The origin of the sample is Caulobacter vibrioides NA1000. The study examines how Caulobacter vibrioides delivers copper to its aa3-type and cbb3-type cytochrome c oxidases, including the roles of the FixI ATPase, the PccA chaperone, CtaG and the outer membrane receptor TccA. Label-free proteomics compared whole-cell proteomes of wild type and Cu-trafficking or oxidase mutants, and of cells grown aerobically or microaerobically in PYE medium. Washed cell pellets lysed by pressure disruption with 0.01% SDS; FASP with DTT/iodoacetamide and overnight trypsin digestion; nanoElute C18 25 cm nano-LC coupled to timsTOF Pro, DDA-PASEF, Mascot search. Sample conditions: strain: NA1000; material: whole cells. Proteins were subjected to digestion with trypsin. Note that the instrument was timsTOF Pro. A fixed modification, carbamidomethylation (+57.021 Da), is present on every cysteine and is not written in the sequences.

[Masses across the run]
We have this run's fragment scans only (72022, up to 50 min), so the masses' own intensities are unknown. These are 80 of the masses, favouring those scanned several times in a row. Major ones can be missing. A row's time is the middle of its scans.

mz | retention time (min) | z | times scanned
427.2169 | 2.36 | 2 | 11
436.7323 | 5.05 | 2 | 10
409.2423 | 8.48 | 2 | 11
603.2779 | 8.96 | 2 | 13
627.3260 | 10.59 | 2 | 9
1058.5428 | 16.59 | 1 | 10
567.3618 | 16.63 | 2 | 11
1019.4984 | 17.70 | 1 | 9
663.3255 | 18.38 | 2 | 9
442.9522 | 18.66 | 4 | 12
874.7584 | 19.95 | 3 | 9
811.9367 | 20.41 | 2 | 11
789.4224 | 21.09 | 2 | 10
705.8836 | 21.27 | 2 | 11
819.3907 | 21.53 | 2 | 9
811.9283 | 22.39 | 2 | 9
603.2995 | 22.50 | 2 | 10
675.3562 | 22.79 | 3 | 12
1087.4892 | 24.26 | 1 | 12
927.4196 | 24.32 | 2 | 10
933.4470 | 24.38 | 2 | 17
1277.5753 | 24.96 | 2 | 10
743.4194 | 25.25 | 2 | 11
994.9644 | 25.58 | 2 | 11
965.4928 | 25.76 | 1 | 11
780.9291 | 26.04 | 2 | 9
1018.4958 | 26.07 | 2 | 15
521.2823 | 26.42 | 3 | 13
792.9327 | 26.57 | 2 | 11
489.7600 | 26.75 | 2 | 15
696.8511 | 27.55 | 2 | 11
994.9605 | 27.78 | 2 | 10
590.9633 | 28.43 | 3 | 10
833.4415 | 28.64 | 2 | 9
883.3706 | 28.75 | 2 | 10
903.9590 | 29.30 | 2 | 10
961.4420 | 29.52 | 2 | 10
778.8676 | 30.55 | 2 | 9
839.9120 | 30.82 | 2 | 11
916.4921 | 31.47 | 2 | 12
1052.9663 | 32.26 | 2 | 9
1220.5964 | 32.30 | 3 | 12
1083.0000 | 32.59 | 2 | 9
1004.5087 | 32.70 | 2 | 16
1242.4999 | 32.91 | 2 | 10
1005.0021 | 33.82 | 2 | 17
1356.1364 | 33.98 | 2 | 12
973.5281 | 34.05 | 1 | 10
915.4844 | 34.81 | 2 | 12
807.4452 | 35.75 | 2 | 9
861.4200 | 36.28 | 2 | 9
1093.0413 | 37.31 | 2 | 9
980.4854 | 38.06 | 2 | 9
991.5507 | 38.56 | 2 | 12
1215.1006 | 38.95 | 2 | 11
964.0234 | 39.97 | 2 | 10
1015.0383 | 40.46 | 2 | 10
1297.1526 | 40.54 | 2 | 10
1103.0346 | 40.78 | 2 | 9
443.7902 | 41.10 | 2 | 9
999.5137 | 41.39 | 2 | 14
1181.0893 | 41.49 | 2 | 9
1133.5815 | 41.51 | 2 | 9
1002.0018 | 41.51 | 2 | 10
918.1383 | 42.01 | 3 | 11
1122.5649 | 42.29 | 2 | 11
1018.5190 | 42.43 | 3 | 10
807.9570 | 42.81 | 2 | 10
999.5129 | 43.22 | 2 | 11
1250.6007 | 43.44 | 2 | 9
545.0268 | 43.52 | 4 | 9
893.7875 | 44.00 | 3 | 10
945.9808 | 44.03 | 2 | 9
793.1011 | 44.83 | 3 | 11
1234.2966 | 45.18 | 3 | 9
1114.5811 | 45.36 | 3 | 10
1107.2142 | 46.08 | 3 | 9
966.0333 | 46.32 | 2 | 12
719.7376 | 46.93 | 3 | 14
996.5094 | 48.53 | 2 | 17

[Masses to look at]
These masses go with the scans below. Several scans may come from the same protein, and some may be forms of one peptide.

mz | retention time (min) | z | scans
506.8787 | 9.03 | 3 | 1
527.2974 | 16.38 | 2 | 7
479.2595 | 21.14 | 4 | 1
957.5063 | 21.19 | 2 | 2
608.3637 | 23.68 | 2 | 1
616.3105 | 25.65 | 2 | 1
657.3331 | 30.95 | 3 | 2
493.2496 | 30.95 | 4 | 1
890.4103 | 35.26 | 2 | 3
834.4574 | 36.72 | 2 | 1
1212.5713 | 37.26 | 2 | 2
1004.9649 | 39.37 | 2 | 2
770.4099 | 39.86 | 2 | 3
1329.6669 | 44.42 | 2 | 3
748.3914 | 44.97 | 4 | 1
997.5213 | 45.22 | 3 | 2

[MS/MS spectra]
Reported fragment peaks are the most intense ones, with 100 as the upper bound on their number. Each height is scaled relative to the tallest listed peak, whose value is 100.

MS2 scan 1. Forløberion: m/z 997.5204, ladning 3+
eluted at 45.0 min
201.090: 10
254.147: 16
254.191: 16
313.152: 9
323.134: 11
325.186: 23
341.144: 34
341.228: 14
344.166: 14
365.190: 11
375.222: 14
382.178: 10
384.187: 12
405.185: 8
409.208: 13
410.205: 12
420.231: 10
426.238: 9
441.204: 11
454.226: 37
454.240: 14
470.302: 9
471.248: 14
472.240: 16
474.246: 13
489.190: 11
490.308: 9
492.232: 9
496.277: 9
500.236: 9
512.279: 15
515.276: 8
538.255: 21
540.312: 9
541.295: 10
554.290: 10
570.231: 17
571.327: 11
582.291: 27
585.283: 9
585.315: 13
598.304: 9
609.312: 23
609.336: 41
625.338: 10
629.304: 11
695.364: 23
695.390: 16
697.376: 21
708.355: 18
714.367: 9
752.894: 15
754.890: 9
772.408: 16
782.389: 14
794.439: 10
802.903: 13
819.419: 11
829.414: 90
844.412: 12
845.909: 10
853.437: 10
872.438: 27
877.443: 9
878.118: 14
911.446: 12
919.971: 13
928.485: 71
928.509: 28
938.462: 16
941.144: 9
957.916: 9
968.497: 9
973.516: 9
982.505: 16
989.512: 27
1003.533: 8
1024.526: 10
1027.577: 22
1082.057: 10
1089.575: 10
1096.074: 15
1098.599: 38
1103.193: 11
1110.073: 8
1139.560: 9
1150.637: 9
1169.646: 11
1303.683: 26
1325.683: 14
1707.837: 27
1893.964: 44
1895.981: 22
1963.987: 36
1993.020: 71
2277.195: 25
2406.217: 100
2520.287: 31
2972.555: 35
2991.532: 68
Likeliest peptide: LGTAEIESALVAHETVAEAAVVGYPHDIK [almost certain]
Assignments:
y3 375.222
y4 512.279
y5 609.336
y6 772.408
y7 829.414
y8 928.485
y9 1027.577
y10 1098.599
y11 1169.646
y19++ 1003.533
y22 2277.195
y23 2406.217
b5 472.240
b6 585.315
b7 714.367
b9 872.438
b20 1963.987
b20++ 982.505
b23++ 1110.073
y8-NH3 911.446
y10-NH3++ 541.295
b3-H2O 254.147
b4-H2O 325.186
b5-H2O 454.226
b15-H2O++ 752.894
b20-H2O++ 973.516

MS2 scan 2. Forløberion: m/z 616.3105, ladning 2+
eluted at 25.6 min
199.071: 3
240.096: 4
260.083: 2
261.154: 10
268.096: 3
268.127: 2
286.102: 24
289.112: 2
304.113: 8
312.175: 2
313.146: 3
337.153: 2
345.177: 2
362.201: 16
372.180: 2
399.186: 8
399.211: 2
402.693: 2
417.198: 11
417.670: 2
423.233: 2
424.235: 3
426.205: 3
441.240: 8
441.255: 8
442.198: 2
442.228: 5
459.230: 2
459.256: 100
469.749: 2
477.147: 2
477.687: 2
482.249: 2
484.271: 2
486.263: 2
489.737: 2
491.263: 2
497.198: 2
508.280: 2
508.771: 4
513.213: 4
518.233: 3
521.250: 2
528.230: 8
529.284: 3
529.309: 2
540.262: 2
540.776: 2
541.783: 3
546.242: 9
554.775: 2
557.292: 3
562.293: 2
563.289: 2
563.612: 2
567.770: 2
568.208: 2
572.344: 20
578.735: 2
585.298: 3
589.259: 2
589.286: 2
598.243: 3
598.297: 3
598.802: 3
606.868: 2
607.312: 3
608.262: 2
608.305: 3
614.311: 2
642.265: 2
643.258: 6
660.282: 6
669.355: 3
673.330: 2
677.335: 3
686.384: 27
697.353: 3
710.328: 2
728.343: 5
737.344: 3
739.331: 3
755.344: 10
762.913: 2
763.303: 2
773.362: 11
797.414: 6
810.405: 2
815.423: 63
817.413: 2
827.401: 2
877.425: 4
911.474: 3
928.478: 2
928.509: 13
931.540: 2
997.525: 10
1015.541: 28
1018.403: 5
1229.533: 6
Likeliest peptide: DTSLENIPTNK [almost certain]
Assignments:
y2 261.154
y3 362.201
y4 459.256
y5 572.344
y6 686.384
y7 815.423
y8 928.509
y9 1015.541
y9++ 508.280
b3 304.113
b4 417.198
b5 546.242
b6 660.282
b7 773.362
y3-NH3 345.177
y4-H2O 441.240
y4-NH3 442.228
y6-NH3 669.355
y7-H2O 797.414
y7-H2O++ 399.211
y8-NH3 911.474
y9-H2O 997.525
b2-H2O 199.071
b3-H2O 286.102
b4-H2O 399.186
b5-H2O 528.230
b6-H2O 642.265
b6-NH3 643.258
b7-H2O 755.344
precursor-H2O++ 607.312

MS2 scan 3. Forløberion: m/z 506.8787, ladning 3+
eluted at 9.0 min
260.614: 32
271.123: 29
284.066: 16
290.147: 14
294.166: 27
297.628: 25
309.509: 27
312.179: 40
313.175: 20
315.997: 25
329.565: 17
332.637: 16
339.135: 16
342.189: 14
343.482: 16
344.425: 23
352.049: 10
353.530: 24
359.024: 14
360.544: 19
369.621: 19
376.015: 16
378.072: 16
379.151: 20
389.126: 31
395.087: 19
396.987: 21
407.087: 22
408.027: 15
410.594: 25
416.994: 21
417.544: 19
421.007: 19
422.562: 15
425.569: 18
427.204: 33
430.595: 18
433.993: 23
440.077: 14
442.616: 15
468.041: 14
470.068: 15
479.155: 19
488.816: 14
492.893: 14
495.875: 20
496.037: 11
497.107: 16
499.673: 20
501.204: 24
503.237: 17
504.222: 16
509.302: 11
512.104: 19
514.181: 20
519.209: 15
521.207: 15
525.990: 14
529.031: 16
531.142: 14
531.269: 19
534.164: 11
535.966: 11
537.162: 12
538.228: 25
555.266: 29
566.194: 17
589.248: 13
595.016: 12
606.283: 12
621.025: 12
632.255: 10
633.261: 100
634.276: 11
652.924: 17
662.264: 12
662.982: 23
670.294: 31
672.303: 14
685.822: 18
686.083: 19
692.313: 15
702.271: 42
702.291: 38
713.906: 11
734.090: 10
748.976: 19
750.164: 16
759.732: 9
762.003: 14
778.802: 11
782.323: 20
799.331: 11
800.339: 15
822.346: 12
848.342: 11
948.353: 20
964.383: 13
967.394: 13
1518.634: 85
Likeliest peptide: MRTDESEDQDHR [almost certain]
Assignments:
y2 312.179
y3 427.204
y4 555.266
y5 670.294
y6 799.331
b4 504.222
b5 633.261
b8 964.383
y2-H2O 294.166
y4-NH3 538.228
b2-NH3 271.123
b6-H2O 702.291
precursor-NH3+++ 501.204
precursor 1518.634

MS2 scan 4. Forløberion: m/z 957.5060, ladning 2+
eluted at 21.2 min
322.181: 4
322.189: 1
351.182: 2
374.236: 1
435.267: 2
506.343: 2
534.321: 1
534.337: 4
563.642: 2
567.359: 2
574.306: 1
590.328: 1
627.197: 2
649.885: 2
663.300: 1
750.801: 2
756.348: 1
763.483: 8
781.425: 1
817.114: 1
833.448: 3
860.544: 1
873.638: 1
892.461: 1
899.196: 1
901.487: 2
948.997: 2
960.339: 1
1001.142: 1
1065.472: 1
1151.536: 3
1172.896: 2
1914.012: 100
Likeliest peptide: LHAIVTKPYGEDSEAKR [highly likely]
Assignments:
y5 590.328
y10 1151.536
b3 322.189
b4 435.267
b5 534.337
b7 763.483
b8 860.544
y16-NH3++ 892.461
a5 506.343
precursor-NH3++ 948.997
precursor 1914.012

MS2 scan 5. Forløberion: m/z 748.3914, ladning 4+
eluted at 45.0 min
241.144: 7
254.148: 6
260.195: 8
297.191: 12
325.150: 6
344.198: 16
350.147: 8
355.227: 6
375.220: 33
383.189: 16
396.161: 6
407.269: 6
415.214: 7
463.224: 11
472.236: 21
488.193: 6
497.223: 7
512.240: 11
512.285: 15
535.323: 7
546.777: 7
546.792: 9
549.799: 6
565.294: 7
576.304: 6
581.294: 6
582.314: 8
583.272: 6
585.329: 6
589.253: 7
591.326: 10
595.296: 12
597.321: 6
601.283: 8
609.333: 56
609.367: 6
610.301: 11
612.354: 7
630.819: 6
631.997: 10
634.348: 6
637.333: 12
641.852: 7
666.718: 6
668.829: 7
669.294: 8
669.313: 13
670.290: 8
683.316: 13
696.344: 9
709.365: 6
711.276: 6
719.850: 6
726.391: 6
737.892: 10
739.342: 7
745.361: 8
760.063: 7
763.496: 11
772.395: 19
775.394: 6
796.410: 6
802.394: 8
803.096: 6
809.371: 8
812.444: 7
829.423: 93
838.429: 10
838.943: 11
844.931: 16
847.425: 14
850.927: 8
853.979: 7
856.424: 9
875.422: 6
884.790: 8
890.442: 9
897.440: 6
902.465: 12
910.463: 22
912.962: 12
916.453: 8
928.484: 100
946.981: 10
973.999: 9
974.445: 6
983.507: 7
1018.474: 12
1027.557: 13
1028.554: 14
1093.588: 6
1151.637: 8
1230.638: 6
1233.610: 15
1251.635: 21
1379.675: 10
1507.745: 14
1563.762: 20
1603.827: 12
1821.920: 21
The same neutral mass as scan 1, in a different charge state and at about the same time. Recurring here: scan 1's b6, y3, y4, y5, y6, y7, y8 and y9.
Likeliest peptide: LGTAEIESALVAHETVAEAAVVGYPHDIK [highly likely]
Assignments:
y2 260.195
y3 375.220
y4 512.285
y5 609.333
y6 772.395
y7 829.423
y7++ 415.214
y8 928.484
y9 1027.557
y10++ 549.799
b5 472.236
b6 585.329
b18 1821.920
b19++ 946.981
y5-H2O 591.326
y8-H2O 910.463
y11-H2O 1151.637
y11-H2O++ 576.304
y14-NH3++ 726.391
y24-NH3++ 1251.635
b3-H2O 254.148
b7-H2O 696.344
b16-H2O 1603.827
b18-H2O++ 902.465
PHD internal 350.147
y9 M+1 1028.554

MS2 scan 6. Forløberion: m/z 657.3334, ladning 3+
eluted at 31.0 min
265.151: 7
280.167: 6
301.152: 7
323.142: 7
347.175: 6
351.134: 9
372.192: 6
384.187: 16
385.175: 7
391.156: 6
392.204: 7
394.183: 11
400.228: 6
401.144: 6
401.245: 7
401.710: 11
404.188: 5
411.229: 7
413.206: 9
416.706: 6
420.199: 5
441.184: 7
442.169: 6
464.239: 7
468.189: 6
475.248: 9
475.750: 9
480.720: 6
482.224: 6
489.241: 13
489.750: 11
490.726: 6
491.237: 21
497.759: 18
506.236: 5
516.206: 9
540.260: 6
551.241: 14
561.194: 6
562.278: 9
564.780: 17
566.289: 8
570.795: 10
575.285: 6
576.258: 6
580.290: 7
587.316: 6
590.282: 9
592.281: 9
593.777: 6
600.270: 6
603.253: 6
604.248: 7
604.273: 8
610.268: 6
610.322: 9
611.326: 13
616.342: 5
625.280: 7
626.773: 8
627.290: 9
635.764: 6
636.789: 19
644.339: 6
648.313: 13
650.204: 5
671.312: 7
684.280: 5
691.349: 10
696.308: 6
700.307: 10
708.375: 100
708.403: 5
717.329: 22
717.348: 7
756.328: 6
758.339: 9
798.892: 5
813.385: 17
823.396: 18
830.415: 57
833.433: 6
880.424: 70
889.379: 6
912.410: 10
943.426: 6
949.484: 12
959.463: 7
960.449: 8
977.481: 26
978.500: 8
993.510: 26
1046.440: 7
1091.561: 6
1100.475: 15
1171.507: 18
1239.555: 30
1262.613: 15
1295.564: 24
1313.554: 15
Likeliest peptide: NGYREPLFLGDPANHAAK [highly likely]
Assignments:
y6 611.326
y7 708.375
y8 823.396
y9 880.424
y10 993.510
y11++ 570.795
b4 491.237
b6 717.329
b7 830.415
b8 977.481
b8++ 489.241
b11 1262.613
y7-NH3 691.349
y11-NH3++ 562.278
b5-NH3 603.253
b6-NH3 700.307
b7-NH3 813.385
b8-H2O 959.463
b8-NH3 960.449
a8 949.484
ANH internal 323.142
ANHA internal 394.183
PANH internal 420.199
GYRE internal 506.236

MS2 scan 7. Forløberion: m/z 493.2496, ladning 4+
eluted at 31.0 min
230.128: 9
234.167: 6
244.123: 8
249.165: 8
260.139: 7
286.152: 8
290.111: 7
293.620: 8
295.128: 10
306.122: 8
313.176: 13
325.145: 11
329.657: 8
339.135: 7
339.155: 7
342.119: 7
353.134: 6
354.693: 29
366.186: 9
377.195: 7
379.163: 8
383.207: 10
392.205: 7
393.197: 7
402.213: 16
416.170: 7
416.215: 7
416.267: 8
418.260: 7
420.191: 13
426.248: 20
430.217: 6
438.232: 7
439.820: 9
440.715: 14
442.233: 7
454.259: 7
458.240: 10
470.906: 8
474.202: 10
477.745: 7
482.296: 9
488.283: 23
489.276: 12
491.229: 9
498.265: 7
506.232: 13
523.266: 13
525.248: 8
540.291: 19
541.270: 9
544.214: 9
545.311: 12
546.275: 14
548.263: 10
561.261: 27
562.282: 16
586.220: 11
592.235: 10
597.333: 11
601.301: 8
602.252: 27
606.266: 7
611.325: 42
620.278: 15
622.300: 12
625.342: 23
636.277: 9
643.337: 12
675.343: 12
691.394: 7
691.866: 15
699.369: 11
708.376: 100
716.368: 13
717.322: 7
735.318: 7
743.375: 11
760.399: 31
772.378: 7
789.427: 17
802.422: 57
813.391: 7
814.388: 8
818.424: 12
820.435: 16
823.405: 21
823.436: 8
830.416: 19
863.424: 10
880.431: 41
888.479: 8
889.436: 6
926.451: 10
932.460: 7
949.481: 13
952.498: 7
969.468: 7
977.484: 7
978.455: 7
The same neutral mass as scan 6, at another charge and at about the same time. Shared peaks include that scan's b4, b6, b7, b8, y6, y7, y8 and y9.
Likeliest peptide: NGYREPLFLGDPANHAAK [almost certain]
Assignments:
y4 426.248
y5 540.291
y6 611.325
y7 708.376
y7++ 354.693
y8 823.405
y9 880.431
y9++ 440.715
y15++ 818.424
b4 491.229
b5 620.278
b6 717.322
b7 830.416
b8 977.484
y5-NH3 523.266
y11-NH3++ 562.282
b4-NH3 474.202
b7-NH3 813.391
a7 802.422
GYR internal 377.195
GYRE internal 506.232

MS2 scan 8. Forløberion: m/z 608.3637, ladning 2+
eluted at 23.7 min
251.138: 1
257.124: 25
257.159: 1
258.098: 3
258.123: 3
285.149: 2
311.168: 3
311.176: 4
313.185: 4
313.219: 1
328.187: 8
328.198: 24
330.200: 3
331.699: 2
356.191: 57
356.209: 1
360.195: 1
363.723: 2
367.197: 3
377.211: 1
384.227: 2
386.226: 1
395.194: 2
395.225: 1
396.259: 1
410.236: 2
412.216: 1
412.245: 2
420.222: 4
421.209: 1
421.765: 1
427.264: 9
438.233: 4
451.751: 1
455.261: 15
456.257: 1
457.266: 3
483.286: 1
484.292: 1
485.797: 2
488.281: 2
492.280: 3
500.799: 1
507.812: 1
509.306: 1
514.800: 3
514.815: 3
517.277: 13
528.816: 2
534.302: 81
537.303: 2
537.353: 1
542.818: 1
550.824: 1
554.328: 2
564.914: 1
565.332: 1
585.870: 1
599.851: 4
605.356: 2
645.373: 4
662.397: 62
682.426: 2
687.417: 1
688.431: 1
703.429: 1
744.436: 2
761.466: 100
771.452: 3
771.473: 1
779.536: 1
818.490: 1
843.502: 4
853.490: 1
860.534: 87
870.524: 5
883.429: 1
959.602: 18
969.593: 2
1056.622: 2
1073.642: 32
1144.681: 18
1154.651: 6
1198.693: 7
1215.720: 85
Likeliest peptide: AANVVVKPYVR [almost certain]
Assignments:
y4 534.302
y5 662.397
y5++ 331.699
y6 761.466
y7 860.534
y8 959.602
y9 1073.642
y10 1144.681
b3 257.124
b4 356.191
b5 455.261
b6 554.328
b7 682.426
y2-NH3 257.159
y3-NH3 420.222
y4-NH3 517.277
y5-NH3 645.373
y6-NH3 744.436
y7-NH3 843.502
y9-NH3 1056.622
y9-NH3++ 528.816
b5-NH3 438.233
b6-NH3 537.303
a4 328.198
a5 427.264
precursor-NH3++ 599.851
precursor 1215.720
NVV internal 313.185

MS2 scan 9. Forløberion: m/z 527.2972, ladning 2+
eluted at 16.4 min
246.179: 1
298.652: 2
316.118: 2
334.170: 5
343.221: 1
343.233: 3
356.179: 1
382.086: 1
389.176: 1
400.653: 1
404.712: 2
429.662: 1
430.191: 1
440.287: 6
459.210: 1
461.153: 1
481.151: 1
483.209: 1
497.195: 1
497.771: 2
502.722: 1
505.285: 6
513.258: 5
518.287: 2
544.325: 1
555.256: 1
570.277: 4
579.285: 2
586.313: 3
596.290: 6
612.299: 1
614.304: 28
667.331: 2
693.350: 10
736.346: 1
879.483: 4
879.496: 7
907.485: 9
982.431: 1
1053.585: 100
Likeliest peptide: none found

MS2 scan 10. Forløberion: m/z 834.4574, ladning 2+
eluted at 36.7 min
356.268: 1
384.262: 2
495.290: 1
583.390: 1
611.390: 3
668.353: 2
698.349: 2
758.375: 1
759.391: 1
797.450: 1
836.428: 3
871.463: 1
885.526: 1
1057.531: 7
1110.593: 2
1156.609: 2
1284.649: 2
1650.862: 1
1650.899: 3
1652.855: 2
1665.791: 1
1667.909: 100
Likeliest peptide: KLAAQVGELTAFTYR [highly likely]
Assignments:
y6 758.375
y7 871.463
y9 1057.531
y10 1156.609
y11 1284.649
b4 384.262
b6 611.390
b8 797.450
b5-NH3 495.290
a4 356.268
a6 583.390
precursor 1667.909

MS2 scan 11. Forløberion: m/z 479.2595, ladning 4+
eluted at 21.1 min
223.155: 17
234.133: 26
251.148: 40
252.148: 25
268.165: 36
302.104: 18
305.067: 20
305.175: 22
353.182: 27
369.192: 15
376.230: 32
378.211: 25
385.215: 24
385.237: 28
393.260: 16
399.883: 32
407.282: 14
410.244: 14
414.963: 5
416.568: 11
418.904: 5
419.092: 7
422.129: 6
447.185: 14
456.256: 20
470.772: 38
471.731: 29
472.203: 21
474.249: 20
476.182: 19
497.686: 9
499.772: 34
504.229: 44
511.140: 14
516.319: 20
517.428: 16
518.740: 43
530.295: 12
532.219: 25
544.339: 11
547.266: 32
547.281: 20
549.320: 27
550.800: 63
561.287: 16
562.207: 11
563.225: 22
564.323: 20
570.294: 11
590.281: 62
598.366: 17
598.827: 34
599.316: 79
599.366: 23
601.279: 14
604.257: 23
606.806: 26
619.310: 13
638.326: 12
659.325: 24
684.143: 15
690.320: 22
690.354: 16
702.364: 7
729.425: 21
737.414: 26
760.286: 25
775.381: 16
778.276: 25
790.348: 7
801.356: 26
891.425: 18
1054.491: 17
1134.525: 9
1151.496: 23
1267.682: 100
Likeliest peptide: LHAIVTKPYGEDSEAKR [highly likely]
Assignments:
y4++ 252.148
y6++ 353.182
y8 891.425
y9 1054.491
b2 251.148
y9-H2O++ 518.740
y10-NH3 1134.525
b5-H2O 516.319
a2 223.155

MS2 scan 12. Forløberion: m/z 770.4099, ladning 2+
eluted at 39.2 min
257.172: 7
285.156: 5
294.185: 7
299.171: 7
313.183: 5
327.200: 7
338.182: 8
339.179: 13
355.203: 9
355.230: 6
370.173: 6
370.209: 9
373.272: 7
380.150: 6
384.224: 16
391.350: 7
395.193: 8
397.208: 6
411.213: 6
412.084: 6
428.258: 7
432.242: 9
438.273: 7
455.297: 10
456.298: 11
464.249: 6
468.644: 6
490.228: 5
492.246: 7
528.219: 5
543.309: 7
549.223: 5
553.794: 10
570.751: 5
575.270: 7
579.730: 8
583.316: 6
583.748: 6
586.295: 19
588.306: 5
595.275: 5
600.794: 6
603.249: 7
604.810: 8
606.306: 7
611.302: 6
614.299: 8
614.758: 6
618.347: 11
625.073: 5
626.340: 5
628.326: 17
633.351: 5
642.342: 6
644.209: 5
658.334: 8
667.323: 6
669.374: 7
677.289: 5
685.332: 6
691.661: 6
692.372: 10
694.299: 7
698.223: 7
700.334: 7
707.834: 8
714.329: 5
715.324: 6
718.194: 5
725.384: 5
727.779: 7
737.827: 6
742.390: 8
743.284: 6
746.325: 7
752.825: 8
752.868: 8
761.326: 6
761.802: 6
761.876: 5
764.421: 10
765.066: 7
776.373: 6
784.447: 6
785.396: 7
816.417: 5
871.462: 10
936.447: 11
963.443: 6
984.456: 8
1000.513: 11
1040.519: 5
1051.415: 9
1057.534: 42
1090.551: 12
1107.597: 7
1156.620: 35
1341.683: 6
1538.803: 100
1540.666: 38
Relative to scan 10, the neutral mass is about 128.10 Da lighter. The peaks in common include that scan's y7, y9 and y10.
Likeliest peptide: LAAQVGELTAFTYR [highly likely]
Assignments:
y2 338.182
y4 586.295
y7 871.462
y8 1000.513
y9 1057.534
y10 1156.620
b4 384.224
y8-NH3++ 492.246
y9-NH3 1040.519
b8-H2O 764.421

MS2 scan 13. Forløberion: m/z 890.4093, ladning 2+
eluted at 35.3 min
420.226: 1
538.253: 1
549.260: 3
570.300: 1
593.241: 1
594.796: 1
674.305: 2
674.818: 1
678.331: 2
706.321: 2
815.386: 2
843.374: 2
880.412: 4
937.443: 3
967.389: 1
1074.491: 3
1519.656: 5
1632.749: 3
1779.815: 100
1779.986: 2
Likeliest peptide: FIGDCLHGMSLEGTSR [almost certain]
Assignments:
y4 420.226
y5 549.260
y8 880.412
y9 937.443
y10 1074.491
y12++ 674.305
y14 1519.656
y15 1632.749
b5 593.241
b6 706.321
b7 843.374
a7 815.386
precursor 1779.815

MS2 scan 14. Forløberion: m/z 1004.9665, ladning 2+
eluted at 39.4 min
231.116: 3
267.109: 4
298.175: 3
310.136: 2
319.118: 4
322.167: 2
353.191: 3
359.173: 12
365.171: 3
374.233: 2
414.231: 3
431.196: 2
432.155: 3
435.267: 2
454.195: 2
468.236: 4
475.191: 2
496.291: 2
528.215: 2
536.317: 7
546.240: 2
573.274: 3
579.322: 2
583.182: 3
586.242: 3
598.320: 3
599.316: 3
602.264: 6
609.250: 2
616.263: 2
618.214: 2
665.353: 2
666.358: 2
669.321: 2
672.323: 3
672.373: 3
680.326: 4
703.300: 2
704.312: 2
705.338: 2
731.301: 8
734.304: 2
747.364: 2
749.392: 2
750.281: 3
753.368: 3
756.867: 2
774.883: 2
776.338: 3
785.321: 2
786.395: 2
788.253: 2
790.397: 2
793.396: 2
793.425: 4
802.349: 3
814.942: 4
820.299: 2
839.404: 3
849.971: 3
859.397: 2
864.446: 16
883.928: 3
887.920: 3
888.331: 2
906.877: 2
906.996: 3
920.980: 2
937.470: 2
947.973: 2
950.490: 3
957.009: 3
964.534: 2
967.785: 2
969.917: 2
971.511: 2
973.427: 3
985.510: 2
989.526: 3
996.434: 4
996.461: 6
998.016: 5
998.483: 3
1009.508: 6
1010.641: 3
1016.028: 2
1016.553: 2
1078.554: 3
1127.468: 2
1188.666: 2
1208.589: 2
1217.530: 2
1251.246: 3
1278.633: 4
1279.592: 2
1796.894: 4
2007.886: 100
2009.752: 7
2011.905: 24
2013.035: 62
Likeliest peptide: MLNDAGEAEDVAQETFLR [almost certain]
Assignments:
y3 435.267
y4 536.317
y5 665.353
y6 793.425
y7 864.446
y9 1078.554
y11 1278.633
b3 359.173
b6 602.264
b7 731.301
b8 802.349
b5-NH3 528.215
b8-NH3 785.321
b11-H2O 1127.468
precursor-NH3++ 996.461

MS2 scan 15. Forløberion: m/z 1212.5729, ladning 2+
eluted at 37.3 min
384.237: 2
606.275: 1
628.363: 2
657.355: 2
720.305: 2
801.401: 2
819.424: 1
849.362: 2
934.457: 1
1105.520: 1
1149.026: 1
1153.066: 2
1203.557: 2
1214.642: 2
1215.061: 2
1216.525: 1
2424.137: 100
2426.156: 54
Likeliest peptide: KIADLDYDTAVDALAENGDDTAK [about even]
Assignments:
y6 606.275
y8 849.362
b7 819.424
b8 934.457
precursor 2424.137

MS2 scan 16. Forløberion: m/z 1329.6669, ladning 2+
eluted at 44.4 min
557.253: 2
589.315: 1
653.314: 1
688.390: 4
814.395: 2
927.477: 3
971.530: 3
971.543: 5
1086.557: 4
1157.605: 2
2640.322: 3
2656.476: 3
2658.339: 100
Likeliest peptide: IAENELGSLGDTSTLADPSVVDDLVK [highly likely]
Assignments:
y5 589.315
y6 688.390
y9 971.543
y10 1086.557
y11 1157.605
b5 557.253
b8 814.395
b9 927.477
b6-NH3 653.314
precursor 2658.339

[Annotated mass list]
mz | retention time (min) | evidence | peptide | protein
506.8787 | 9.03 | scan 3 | MRTDESEDQDHR | tadA
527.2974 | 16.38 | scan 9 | unknown | -
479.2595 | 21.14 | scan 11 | LHAIVTKPYGEDSEAKR | Two-component response regulator (A0A0H3CD37)
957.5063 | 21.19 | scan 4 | LHAIVTKPYGEDSEAKR | Two-component response regulator (A0A0H3CD37)
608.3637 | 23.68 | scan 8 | AANVVVKPYVR | Two-component response regulator (A0A0H3CD37)
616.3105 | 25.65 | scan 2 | DTSLENIPTNK | Two-component response regulator (A0A0H3CD37)
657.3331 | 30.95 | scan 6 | NGYREPLFLGDPANHAAK | Two-component response regulator (A0A0H3CD37)
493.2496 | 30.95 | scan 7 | NGYREPLFLGDPANHAAK | Two-component response regulator (A0A0H3CD37)
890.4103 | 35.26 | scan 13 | FIGDCLHGMSLEGTSR | Two-component response regulator (A0A0H3CD37)
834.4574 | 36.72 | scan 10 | KLAAQVGELTAFTYR | Uncharacterized protein (A0A0H3C971)
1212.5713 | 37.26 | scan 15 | KIADLDYDTAVDALAENGDDTAK (uncertain) | Two-component response regulator (A0A0H3CD37), if the peptide is right
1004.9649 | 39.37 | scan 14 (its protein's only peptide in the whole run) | MLNDAGEAEDVAQETFLR | RNA polymerase sigma factor (A0A0H3CAU3) (rests on one peptide)
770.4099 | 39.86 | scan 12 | LAAQVGELTAFTYR | Uncharacterized protein (A0A0H3C971)
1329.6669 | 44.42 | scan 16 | IAENELGSLGDTSTLADPSVVDDLVK | acsA
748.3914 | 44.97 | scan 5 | LGTAEIESALVAHETVAEAAVVGYPHDIK | acsA
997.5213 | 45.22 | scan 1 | LGTAEIESALVAHETVAEAAVVGYPHDIK | acsA

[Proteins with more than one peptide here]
- Scans 1, 5 and 16: 2 peptides of Acetyl-coenzyme A synthetase (acsA, Q9A2I0). These scans cover residues 526-554 and 617-642 of its 647 residues.
- Scans 2, 4, 6, 7, 8, 11 and 13: 5 peptides of Two-component response regulator (CCNA_02783, A0A0H3CD37). These scans cover residues 32-42, 106-122, 169-186, 334-349 and 496-506 of its 508 residues. Scan 15 may belong here too.
- Scans 10 and 12: 2 peptides of Uncharacterized protein (CCNA_01371, A0A0H3C971). These scans cover residues 69-83 of its 102 residues.